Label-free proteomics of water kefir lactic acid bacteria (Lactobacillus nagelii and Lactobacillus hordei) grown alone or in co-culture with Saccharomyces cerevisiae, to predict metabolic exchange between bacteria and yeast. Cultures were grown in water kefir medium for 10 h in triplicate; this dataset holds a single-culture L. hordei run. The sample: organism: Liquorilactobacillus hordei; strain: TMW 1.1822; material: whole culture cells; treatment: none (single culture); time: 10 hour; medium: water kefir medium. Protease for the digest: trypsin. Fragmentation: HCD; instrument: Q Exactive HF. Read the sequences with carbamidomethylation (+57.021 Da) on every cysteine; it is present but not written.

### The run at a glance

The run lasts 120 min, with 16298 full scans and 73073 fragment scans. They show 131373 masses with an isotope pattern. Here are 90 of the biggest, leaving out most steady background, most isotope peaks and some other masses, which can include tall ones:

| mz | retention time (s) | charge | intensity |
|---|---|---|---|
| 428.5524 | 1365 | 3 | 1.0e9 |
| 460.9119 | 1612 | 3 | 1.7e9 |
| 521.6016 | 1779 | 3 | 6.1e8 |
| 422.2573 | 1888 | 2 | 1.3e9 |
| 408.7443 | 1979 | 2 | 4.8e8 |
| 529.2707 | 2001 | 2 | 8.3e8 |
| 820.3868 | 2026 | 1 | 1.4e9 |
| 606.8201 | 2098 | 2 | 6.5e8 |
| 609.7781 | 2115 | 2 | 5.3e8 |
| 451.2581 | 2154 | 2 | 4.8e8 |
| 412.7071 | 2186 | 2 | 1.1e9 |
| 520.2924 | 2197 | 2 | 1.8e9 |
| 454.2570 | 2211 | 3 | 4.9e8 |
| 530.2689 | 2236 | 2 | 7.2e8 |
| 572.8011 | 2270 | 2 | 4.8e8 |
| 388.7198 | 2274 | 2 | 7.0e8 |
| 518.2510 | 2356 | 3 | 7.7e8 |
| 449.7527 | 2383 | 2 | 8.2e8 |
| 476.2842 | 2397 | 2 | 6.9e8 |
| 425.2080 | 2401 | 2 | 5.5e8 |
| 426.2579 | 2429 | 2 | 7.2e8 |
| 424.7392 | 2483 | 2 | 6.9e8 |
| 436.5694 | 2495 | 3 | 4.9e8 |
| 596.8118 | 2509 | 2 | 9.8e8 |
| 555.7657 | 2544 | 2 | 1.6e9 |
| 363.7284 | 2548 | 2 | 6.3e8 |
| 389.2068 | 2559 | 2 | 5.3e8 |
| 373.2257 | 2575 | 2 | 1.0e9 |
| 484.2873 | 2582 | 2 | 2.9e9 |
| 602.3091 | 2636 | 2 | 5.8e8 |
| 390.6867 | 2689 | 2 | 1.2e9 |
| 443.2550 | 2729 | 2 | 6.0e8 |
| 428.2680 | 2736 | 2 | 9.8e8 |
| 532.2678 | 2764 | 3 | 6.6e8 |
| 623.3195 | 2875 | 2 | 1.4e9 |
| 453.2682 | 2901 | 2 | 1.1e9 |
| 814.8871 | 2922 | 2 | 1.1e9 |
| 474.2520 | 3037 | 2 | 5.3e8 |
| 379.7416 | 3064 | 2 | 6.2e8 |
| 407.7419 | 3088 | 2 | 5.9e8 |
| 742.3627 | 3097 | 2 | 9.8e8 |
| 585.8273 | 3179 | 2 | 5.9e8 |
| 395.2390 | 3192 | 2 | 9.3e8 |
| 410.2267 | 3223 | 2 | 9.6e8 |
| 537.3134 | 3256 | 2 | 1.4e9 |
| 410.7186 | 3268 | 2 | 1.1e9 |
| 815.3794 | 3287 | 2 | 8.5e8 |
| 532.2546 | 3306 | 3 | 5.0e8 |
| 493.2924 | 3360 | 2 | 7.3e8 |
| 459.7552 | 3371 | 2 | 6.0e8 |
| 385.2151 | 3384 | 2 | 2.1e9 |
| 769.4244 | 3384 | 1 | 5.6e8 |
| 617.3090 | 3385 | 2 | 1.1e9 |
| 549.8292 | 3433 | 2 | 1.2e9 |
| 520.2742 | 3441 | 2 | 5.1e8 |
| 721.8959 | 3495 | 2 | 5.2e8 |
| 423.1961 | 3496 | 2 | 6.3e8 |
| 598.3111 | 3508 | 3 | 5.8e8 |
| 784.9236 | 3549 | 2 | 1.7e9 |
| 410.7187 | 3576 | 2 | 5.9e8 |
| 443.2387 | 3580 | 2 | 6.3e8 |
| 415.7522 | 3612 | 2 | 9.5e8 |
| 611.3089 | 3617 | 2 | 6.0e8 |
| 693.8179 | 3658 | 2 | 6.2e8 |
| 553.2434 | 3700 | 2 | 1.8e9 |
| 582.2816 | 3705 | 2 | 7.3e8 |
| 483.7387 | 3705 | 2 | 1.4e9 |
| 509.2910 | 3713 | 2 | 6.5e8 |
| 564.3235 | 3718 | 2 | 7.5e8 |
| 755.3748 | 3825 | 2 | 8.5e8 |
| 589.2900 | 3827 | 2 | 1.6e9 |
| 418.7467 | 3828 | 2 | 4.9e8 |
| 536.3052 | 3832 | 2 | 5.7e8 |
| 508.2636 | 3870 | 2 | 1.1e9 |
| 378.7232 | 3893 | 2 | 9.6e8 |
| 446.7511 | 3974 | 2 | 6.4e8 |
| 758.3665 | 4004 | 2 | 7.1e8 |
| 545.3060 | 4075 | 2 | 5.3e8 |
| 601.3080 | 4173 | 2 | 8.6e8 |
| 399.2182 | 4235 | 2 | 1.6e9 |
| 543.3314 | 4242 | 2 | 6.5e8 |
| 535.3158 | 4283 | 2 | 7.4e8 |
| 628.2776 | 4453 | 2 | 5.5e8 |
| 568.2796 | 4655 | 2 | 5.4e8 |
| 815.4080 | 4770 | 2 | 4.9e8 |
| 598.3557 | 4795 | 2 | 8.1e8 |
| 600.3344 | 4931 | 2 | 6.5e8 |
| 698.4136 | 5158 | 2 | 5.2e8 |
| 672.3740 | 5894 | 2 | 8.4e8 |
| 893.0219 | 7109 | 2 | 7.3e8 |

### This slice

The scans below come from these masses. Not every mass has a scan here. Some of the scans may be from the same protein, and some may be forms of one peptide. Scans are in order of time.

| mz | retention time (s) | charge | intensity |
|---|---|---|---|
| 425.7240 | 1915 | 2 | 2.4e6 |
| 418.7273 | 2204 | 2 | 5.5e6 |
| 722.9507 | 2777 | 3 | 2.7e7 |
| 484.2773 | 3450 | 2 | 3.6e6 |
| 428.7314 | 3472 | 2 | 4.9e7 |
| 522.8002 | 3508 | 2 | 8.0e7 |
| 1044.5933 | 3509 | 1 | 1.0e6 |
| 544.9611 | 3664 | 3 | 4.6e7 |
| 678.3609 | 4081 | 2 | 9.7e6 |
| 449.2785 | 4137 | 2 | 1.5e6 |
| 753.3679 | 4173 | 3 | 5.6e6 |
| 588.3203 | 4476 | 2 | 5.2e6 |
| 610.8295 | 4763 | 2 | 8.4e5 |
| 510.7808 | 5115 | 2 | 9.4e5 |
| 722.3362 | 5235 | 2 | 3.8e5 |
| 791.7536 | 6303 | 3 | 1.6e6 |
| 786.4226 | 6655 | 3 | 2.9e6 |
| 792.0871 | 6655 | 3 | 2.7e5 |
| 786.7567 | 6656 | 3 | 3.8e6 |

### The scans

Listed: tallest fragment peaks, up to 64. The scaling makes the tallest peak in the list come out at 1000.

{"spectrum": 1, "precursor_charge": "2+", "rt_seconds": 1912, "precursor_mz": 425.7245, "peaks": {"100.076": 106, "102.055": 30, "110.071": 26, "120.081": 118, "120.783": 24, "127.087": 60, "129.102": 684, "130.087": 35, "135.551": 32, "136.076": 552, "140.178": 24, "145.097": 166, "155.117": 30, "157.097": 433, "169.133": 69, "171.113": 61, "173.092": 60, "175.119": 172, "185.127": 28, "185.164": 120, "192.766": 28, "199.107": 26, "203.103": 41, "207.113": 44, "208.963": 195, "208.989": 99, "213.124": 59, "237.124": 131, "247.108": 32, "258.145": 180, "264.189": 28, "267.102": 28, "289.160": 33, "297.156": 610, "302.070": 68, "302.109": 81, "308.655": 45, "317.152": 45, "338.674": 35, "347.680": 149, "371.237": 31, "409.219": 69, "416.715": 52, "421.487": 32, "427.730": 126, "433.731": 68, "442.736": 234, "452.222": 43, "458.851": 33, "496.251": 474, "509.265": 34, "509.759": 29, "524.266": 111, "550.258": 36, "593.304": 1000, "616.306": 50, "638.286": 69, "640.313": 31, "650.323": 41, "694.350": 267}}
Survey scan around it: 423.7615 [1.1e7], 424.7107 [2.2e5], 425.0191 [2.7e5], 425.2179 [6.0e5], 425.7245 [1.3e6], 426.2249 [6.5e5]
Putative peptide: GVTPSAYR 0.99
From: AraC family transcriptional regulator (BSQ49_05855, A0A3Q8CYJ8, Liquorilactobacillus hordei)
Annotated peaks:
175.119  y1
409.219  y3
496.251  y4
593.304  y5
297.156  y5^2+
694.350  y6
347.680  y6^2+
157.097  b2
258.145  b3
338.674  y6-H2O^2+
129.102  a2
416.715  precursor-H2O^2+
171.113  TP-CO internal
199.107  TP internal
136.076  Imm-Y

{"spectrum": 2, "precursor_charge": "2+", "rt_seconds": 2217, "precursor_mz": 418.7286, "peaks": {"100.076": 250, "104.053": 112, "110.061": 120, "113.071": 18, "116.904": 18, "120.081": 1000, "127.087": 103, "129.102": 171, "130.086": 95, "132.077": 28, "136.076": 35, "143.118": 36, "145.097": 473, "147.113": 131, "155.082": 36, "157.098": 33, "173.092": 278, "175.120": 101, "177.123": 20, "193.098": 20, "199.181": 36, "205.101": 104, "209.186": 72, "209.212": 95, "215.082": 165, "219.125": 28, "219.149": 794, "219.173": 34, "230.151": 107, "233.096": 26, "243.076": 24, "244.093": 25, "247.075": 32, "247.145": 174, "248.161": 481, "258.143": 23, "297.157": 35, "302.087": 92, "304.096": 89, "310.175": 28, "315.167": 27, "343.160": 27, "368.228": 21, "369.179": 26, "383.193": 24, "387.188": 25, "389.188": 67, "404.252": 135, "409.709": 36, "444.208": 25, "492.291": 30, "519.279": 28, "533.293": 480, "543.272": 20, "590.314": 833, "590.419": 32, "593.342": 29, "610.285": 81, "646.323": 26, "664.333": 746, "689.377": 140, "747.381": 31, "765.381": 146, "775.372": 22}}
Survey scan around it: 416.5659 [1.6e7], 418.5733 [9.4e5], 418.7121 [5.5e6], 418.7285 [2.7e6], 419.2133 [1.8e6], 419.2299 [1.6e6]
Putative peptide: FVADGVTK 0.99
From: AraC family transcriptional regulator (BSQ49_05855, A0A3Q8CYJ8, Liquorilactobacillus hordei)
Annotated peaks:
147.113  y1
248.161  y2
404.252  y4
519.279  y5
590.314  y6
689.377  y7
247.145  b2
129.102  y1-H2O
130.086  y1-NH3
230.151  y2-H2O
219.149  a2
157.098  GV internal
244.093  ADG internal
258.143  GVT internal
343.160  VADG internal
120.081  Imm-F

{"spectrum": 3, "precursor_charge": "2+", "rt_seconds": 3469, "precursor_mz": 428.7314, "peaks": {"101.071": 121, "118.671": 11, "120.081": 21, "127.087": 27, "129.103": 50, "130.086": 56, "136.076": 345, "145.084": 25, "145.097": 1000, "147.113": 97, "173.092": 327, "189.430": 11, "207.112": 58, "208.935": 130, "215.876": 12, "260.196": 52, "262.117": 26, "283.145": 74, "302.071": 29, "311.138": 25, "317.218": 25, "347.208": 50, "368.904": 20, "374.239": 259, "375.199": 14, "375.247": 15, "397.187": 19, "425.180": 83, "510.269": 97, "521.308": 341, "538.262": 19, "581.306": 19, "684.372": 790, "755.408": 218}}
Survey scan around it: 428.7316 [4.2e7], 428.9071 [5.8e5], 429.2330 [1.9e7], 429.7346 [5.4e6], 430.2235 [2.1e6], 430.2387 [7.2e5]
Putative peptide: TAYFGGIK 0.99
From: 3-hydroxyacyl-[acyl-carrier-protein] dehydratase FabZ (fabZ, A0A3S6QN59, Liquorilactobacillus hordei)
Annotated peaks:
147.113  y1
260.196  y2
317.218  y3
374.239  y4
521.308  y5
684.372  y6
755.408  y7
173.092  b2
129.103  y1-H2O
130.086  y1-NH3
145.097  a2
262.117  FGG internal
283.145  YF-CO internal
311.138  YF internal
425.180  YFGG internal
120.081  Imm-F
136.076  Imm-Y

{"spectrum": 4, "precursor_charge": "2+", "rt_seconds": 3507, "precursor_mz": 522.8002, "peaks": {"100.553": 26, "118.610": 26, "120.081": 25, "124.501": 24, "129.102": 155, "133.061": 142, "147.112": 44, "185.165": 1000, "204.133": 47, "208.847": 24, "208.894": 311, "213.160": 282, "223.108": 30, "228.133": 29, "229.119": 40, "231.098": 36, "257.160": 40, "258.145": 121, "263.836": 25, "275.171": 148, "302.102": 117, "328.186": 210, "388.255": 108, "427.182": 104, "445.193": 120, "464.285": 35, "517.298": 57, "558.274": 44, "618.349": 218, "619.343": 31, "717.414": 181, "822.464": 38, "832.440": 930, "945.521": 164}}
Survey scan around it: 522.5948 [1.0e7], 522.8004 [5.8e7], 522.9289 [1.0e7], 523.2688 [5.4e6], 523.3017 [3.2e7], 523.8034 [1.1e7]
Putative peptide: VLDVTEIQK 0.99
From: 3-hydroxyacyl-[acyl-carrier-protein] dehydratase FabZ (fabZ, A0A3S6QN59, Liquorilactobacillus hordei)
Annotated peaks:
147.112  y1
275.171  y2
388.255  y3
517.298  y4
618.349  y5
717.414  y6
832.440  y7
945.521  y8
213.160  b2
328.186  b3
129.102  y1-H2O
257.160  y2-H2O
258.145  y2-NH3
185.165  a2
229.119  LD internal
231.098  TE internal
445.193  DVTE internal

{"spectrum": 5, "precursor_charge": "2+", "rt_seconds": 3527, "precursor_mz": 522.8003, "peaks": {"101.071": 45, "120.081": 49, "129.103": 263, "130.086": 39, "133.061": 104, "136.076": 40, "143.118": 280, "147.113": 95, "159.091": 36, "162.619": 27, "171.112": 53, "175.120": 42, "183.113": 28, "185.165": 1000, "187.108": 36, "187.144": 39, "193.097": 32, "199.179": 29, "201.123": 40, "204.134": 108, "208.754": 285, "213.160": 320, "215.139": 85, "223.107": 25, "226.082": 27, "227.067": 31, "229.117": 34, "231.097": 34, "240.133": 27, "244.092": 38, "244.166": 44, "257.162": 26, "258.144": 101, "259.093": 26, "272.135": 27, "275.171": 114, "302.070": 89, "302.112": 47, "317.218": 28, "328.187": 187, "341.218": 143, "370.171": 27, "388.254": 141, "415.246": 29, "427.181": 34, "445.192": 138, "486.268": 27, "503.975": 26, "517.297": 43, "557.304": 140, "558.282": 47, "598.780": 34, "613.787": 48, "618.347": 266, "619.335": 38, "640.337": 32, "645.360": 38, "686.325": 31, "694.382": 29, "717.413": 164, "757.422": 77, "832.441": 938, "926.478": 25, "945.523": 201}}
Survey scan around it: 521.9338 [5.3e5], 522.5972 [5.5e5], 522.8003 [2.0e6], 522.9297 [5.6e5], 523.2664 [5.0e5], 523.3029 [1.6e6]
The same precursor as scan 4 and at about the same time. Recurring here: scan 4's y1, y2, y3, y4, y5, y6, y7 and y8.
Putative peptide: VLDVTEIQK 0.99
From: 3-hydroxyacyl-[acyl-carrier-protein] dehydratase FabZ (fabZ, A0A3S6QN59, Liquorilactobacillus hordei)
Annotated peaks:
147.113  y1
275.171  y2
388.254  y3
517.297  y4
618.347  y5
717.413  y6
832.441  y7
945.523  y8
213.160  b2
328.187  b3
129.103  y1-H2O
130.086  y1-NH3
257.162  y2-H2O
258.144  y2-NH3
185.165  a2
183.113  VT-H2O internal
201.123  VT internal
229.117  LD internal
231.097  TE internal
445.192  DVTE internal
101.071  Imm-Q

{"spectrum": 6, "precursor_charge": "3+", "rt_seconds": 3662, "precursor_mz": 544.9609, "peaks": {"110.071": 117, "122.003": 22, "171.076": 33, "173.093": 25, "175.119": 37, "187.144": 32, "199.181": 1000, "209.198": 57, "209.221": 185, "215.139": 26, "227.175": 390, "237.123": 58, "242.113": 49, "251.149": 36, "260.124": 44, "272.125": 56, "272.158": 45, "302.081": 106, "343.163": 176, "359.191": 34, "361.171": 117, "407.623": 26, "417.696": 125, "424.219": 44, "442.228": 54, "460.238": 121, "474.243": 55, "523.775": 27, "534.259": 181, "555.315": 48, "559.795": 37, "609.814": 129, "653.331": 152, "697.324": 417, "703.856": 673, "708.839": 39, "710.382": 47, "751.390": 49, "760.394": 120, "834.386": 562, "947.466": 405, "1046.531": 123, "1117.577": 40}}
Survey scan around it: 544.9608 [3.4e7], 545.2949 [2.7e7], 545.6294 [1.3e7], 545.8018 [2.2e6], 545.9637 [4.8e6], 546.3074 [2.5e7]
Putative peptide: unknown

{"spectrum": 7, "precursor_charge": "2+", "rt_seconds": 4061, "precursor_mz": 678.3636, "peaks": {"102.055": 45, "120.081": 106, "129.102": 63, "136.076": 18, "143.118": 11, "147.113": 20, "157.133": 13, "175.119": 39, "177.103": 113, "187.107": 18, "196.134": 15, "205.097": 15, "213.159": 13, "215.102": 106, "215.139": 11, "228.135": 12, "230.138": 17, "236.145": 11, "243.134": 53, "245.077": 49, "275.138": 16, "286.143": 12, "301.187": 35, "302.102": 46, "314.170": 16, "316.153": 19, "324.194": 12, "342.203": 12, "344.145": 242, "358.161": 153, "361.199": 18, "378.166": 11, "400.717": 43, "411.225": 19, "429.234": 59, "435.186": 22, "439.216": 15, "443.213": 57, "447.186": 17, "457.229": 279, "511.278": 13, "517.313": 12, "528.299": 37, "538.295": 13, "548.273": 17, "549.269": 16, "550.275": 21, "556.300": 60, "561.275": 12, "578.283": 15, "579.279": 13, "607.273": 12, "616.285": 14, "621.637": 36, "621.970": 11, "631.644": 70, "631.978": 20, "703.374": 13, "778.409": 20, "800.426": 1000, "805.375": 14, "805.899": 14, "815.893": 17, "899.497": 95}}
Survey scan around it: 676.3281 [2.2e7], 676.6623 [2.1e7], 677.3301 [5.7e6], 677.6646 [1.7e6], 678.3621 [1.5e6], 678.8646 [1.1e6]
Putative peptide: VDELVPGESAIAR 0.99
From: 3-hydroxyacyl-[acyl-carrier-protein] dehydratase FabZ (fabZ, A0A3S6QN59, Liquorilactobacillus hordei)
Annotated peaks:
175.119  y1
517.313  y5
703.374  y7
800.426  y8
400.717  y8^2+
899.497  y9
215.102  b2
344.145  b3
457.229  b4
556.300  b5
439.216  b4-H2O
187.107  a2
316.153  a3
429.234  a4
528.299  a5
213.159  LV internal
215.139  EL-CO internal
243.134  EL internal
245.077  DE internal
324.194  ELV-H2O internal
342.203  ELV internal
358.161  DEL internal
102.055  Imm-E

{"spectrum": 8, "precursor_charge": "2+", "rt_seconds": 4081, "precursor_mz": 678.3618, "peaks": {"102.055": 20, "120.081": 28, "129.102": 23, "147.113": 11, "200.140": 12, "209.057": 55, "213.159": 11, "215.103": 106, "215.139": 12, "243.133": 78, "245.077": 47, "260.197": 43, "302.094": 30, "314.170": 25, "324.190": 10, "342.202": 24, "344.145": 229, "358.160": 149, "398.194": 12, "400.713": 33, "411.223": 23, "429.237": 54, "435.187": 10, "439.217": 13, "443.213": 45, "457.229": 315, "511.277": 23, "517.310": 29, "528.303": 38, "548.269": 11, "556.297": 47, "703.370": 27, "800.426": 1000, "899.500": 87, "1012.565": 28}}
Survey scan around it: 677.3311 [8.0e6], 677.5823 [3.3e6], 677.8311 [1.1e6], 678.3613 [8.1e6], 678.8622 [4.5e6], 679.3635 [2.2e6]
Same precursor as scan 7 and at about the same time. Recurring here: scan 7's b3, b4, b5, y5, y7, y8, y8^2+ and y9.
Putative peptide: VDELVPGESAIAR 0.99
From: 3-hydroxyacyl-[acyl-carrier-protein] dehydratase FabZ (fabZ, A0A3S6QN59, Liquorilactobacillus hordei)
Annotated peaks:
517.310  y5
703.370  y7
800.426  y8
400.713  y8^2+
899.500  y9
215.103  b2
344.145  b3
457.229  b4
556.297  b5
439.217  b4-H2O
429.237  a4
528.303  a5
213.159  LV internal
215.139  EL-CO internal
243.133  EL internal
245.077  DE internal
324.190  ELV-H2O internal
342.202  ELV internal
358.160  DEL internal
102.055  Imm-E

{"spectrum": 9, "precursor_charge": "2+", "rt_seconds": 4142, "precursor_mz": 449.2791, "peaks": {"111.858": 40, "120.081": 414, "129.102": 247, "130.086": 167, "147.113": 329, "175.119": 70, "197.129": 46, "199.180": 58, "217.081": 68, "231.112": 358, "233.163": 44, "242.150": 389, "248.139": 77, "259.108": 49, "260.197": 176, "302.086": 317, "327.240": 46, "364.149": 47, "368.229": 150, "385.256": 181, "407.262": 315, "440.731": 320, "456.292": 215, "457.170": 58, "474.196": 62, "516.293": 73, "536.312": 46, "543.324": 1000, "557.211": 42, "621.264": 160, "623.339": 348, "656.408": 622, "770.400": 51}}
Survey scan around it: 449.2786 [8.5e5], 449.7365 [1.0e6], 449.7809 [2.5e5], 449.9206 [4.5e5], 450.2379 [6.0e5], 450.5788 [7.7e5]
Putative peptide: AGLLSAPLR 0.99
From: Holliday junction branch migration complex subunit RuvB (ruvB, A0A3S6QNZ5, Liquorilactobacillus hordei)
Annotated peaks:
175.119  y1
385.256  y3
456.292  y4
543.324  y5
656.408  y6
242.150  b3
368.229  y3-NH3

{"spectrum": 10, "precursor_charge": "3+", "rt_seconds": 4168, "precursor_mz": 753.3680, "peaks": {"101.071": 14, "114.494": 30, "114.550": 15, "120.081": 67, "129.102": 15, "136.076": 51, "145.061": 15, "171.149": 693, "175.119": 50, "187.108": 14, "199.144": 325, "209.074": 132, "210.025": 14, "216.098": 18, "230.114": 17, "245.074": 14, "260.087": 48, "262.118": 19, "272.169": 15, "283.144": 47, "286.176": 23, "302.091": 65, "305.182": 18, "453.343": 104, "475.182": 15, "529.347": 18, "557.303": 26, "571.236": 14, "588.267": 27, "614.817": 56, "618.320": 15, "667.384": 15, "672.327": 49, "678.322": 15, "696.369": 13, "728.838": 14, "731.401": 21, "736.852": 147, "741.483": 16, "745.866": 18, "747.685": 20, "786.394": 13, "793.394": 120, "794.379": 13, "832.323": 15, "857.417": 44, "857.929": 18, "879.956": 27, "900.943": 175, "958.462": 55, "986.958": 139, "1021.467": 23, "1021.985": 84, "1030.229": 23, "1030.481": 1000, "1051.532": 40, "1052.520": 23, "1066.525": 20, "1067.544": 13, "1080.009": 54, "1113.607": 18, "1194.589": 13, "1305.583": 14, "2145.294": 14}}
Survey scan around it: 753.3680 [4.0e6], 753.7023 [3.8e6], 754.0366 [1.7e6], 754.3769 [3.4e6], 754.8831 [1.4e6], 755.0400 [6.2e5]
Putative peptide: VVSGDSQIEDDENELSLRPR 0.99
From: Holliday junction branch migration complex subunit RuvB (ruvB, A0A3S6QNZ5, Liquorilactobacillus hordei)
Annotated peaks:
175.119  y1
272.169  y2
741.483  y6
1113.607  y9
557.303  y9^2+
614.817  y10^2+
672.327  y11^2+
736.852  y12^2+
793.394  y13^2+
857.417  y14^2+
900.943  y15^2+
958.462  y16^2+
986.958  y17^2+
1080.009  y19^2+
199.144  b2
286.176  b3
786.394  b8
1030.481  b10
1021.467  y18-H2O^2+
1021.985  y18-NH3^2+
171.149  a2
747.685  precursor-NH3^3+
145.061  SG internal
187.108  VS internal
216.098  SQ internal
260.087  SGD internal
101.071  Imm-Q

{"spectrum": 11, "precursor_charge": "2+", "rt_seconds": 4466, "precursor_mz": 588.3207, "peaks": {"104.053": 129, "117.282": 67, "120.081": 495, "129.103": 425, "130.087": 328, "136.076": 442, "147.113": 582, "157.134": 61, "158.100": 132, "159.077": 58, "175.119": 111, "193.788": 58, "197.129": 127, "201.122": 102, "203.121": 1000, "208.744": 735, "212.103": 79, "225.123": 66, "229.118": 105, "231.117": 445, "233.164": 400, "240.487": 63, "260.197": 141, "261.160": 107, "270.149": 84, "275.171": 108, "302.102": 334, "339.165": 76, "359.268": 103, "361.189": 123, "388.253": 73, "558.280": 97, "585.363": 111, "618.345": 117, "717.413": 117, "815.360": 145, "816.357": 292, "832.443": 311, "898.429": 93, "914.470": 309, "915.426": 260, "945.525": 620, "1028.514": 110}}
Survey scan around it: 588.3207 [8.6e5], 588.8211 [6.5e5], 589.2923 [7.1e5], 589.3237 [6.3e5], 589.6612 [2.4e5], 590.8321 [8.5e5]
Relative to scan 5, the neutral mass is about 131.04 Da heavier. Recurring here: scan 5's y1, y2, y3, y5, y6, y7 and y8.
Putative peptide: MVLDVTEIQK 0.99
From: 3-hydroxyacyl-[acyl-carrier-protein] dehydratase FabZ (fabZ, A0A3S6QN59, Liquorilactobacillus hordei)
Annotated peaks:
147.113  y1
275.171  y2
388.253  y3
618.345  y5
717.413  y6
832.443  y7
945.525  y8
231.117  b2
129.103  y1-H2O
130.087  y1-NH3
203.121  a2
104.053  Imm-M

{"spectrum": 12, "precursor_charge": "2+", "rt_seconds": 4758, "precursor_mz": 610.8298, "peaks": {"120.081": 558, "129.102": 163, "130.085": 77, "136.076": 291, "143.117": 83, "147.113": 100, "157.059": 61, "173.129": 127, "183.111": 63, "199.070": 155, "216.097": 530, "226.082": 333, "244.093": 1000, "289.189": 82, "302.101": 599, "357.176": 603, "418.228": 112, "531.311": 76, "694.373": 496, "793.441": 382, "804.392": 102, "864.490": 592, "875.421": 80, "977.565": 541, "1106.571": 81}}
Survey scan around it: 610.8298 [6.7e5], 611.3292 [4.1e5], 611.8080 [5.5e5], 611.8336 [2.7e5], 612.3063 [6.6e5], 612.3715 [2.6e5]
Putative peptide: NELAVYIEAAK 0.99
From: Holliday junction branch migration complex subunit RuvB (ruvB, A0A3S6QNZ5, Liquorilactobacillus hordei)
Annotated peaks:
147.113  y1
289.189  y3
418.228  y4
531.311  y5
694.373  y6
793.441  y7
864.490  y8
977.565  y9
244.093  b2
357.176  b3
129.102  y1-H2O
130.085  y1-NH3
226.082  b2-H2O
216.097  a2
136.076  Imm-Y

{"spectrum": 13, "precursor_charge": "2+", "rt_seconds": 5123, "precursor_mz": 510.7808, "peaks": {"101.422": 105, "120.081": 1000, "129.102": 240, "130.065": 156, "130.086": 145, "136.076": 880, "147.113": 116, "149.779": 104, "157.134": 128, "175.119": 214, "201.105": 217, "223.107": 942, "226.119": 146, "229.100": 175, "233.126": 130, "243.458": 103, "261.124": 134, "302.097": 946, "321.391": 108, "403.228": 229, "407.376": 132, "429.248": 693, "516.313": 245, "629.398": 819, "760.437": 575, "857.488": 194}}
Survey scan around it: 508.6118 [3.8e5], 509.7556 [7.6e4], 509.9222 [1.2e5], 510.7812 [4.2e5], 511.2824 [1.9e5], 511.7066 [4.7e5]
Putative peptide: YPMLLIDR 0.99
From: 3-hydroxyacyl-[acyl-carrier-protein] dehydratase FabZ (fabZ, A0A3S6QN59, Liquorilactobacillus hordei)
Annotated peaks:
175.119  y1
403.228  y3
516.313  y4
629.398  y5
760.437  y6
857.488  y7
429.248  y7^2+
261.124  b2
233.126  a2
201.105  PM-CO internal
229.100  PM internal
136.076  Imm-Y

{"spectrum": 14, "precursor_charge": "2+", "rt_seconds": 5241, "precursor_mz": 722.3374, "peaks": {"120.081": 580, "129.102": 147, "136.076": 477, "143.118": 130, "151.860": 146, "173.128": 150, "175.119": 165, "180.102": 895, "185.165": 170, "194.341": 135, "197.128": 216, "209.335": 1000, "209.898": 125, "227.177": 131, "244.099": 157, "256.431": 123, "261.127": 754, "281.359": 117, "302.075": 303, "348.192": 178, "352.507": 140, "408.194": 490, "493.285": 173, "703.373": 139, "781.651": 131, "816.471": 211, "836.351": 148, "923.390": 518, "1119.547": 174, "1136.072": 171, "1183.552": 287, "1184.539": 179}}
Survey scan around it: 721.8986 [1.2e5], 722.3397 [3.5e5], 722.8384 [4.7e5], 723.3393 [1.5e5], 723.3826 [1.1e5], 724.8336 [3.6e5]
Putative peptide: no confident match

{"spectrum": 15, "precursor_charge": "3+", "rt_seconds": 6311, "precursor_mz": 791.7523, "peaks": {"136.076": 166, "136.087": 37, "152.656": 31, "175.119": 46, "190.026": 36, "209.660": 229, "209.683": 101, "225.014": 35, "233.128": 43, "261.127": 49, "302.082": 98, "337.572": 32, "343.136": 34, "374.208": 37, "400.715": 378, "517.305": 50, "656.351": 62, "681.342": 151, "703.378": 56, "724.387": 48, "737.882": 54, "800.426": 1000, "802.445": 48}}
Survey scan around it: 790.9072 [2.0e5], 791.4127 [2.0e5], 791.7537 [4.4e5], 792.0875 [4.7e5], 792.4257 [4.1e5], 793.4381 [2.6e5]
Relative to scan 7, this peptide measures about 1017.52 Da heavier. The peaks in common include that scan's y1, y5, y7, y8 and y8^2+.
Putative peptide: YPM[Oxidation]LLIDRVDELVPGESAIAR 0.90
From: 3-hydroxyacyl-[acyl-carrier-protein] dehydratase FabZ (fabZ, A0A3S6QN59, Liquorilactobacillus hordei)
Annotated peaks:
175.119  y1
517.305  y5
703.378  y7
800.426  y8
400.715  y8^2+
261.127  b2
681.342  b11^2+
737.882  b12^2+
233.128  a2
374.208  M[Oxidation]LL internal
136.076  Imm-Y

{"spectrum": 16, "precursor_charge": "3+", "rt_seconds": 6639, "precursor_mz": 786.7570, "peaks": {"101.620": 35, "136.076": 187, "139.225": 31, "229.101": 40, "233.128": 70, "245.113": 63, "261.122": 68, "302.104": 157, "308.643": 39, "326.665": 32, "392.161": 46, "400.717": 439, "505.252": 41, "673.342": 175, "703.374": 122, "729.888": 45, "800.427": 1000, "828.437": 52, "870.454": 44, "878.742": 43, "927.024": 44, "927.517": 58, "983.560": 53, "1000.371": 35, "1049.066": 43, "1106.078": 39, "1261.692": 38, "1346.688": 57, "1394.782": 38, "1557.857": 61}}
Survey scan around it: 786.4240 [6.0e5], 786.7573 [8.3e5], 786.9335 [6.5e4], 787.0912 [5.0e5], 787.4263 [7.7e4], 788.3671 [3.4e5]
Putative peptide: YPMLLIDRVDELVPGESAIAR with an M+1 precursor 0.90
From: 3-hydroxyacyl-[acyl-carrier-protein] dehydratase FabZ (fabZ, A0A3S6QN59, Liquorilactobacillus hordei)
Annotated peaks:
703.374  y7
800.427  y8
400.717  y8^2+
870.454  y16^2+
927.024  y17^2+
983.560  y18^2+
1049.066  y19^2+
261.122  b2
392.161  b3
505.252  b4
673.342  b11^2+
729.888  b12^2+
1557.857  b13
828.437  b7-H2O
233.128  a2
229.101  PM internal
136.076  Imm-Y

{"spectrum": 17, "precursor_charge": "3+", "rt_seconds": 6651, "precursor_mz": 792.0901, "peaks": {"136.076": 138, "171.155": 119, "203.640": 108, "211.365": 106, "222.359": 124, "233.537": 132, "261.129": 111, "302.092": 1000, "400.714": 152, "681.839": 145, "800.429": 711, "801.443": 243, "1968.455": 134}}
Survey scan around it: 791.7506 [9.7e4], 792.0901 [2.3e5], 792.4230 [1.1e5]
Putative peptide: YPM[Oxidation]LLIDRVDELVPGESAIAR with an M+1 precursor 0.60
From: 3-hydroxyacyl-[acyl-carrier-protein] dehydratase FabZ (fabZ, A0A3S6QN59, Liquorilactobacillus hordei), if the peptide is right
Annotated peaks:
800.429  y8
400.714  y8^2+
136.076  Imm-Y

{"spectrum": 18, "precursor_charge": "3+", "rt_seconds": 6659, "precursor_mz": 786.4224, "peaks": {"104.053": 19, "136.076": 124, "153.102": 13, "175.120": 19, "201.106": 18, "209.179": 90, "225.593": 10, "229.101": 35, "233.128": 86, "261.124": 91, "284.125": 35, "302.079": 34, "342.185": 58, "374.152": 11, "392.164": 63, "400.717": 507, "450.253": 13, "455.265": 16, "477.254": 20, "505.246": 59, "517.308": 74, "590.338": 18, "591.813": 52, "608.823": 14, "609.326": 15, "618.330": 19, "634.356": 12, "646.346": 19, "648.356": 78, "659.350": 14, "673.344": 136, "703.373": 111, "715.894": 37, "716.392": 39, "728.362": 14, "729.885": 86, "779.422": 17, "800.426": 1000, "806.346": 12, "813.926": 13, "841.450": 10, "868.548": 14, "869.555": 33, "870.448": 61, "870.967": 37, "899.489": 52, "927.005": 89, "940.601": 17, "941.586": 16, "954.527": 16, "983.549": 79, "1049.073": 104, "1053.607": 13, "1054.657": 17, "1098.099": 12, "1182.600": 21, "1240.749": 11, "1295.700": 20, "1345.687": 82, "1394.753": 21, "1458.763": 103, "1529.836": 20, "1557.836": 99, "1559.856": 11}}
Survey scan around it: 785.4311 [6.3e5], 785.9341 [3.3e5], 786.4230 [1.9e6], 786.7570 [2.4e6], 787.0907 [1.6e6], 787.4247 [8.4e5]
Relative to scan 15, the neutral mass is about 15.99 Da lighter. The peaks in common include scan 15's b2, y1, y5, y7, y8 and y8^2+. Shifted by that mass, divided by the ion's charge: scan 15's b11^2+ to 673.344, b12^2+ to 729.885.
Putative peptide: YPMLLIDRVDELVPGESAIAR 0.99
From: 3-hydroxyacyl-[acyl-carrier-protein] dehydratase FabZ (fabZ, A0A3S6QN59, Liquorilactobacillus hordei)
Annotated peaks:
175.120  y1
517.308  y5
646.346  y6
703.373  y7
800.426  y8
400.717  y8^2+
899.489  y9
450.253  y9^2+
813.926  y15^2+
927.005  y17^2+
983.549  y18^2+
1049.073  y19^2+
261.124  b2
392.164  b3
505.246  b4
618.330  b5
608.823  b10^2+
1345.687  b11
673.344  b11^2+
1458.763  b12
729.885  b12^2+
1557.836  b13
779.422  b13^2+
374.152  b3-H2O
233.128  a2
477.254  a4
590.338  a5
1529.836  a13
201.106  PM-CO internal
229.101  PM internal
284.125  PGE internal
342.185  PML internal
455.265  PMLL internal
104.053  Imm-M
136.076  Imm-Y
609.326  b10^2+ 13C

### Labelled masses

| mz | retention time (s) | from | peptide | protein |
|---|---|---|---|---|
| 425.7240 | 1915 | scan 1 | GVTPSAYR | AraC family transcriptional regulator (A0A3Q8CYJ8) |
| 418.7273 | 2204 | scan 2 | FVADGVTK | AraC family transcriptional regulator (A0A3Q8CYJ8) |
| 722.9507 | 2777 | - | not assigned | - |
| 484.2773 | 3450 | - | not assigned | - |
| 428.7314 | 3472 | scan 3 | TAYFGGIK | fabZ |
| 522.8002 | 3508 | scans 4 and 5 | VLDVTEIQK | fabZ |
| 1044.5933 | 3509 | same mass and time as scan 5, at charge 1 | VLDVTEIQK | fabZ |
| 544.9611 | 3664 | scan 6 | not assigned | - |
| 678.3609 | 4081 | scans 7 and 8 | VDELVPGESAIAR | fabZ |
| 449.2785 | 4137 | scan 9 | AGLLSAPLR | ruvB |
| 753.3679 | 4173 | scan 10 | VVSGDSQIEDDENELSLRPR | ruvB |
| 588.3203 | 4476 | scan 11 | MVLDVTEIQK | fabZ |
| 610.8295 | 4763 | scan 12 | NELAVYIEAAK | ruvB |
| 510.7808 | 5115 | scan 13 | YPMLLIDR | fabZ |
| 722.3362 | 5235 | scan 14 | not assigned | - |
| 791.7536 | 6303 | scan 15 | YPM[Oxidation]LLIDRVDELVPGESAIAR | fabZ |
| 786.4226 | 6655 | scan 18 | YPMLLIDRVDELVPGESAIAR | fabZ |
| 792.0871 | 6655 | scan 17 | YPM[Oxidation]LLIDRVDELVPGESAIAR with an M+1 precursor (uncertain) | fabZ, if the peptide is right |
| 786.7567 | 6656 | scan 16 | YPMLLIDRVDELVPGESAIAR with an M+1 precursor | fabZ |

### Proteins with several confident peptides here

- Scans 1 and 2: 2 peptides of AraC family transcriptional regulator (BSQ49_05855, A0A3Q8CYJ8, Liquorilactobacillus hordei). These scans cover residues 50-57 and 269-276 of its 290 residues.
- Scans 3, 4, 5, 7, 8, 11, 13, 15, 16 and 18: 6 peptides of 3-hydroxyacyl-[acyl-carrier-protein] dehydratase FabZ (fabZ, A0A3S6QN59, Liquorilactobacillus hordei). These scans cover residues 1-10, 16-36 and 83-90 of its 141 residues. Scan 17 may belong here too.
- Scans 9, 10 and 12: 3 peptides of Holliday junction branch migration complex subunit RuvB (ruvB, A0A3S6QNZ5, Liquorilactobacillus hordei). These scans cover residues 7-26, 39-49 and 164-172 of its 337 residues.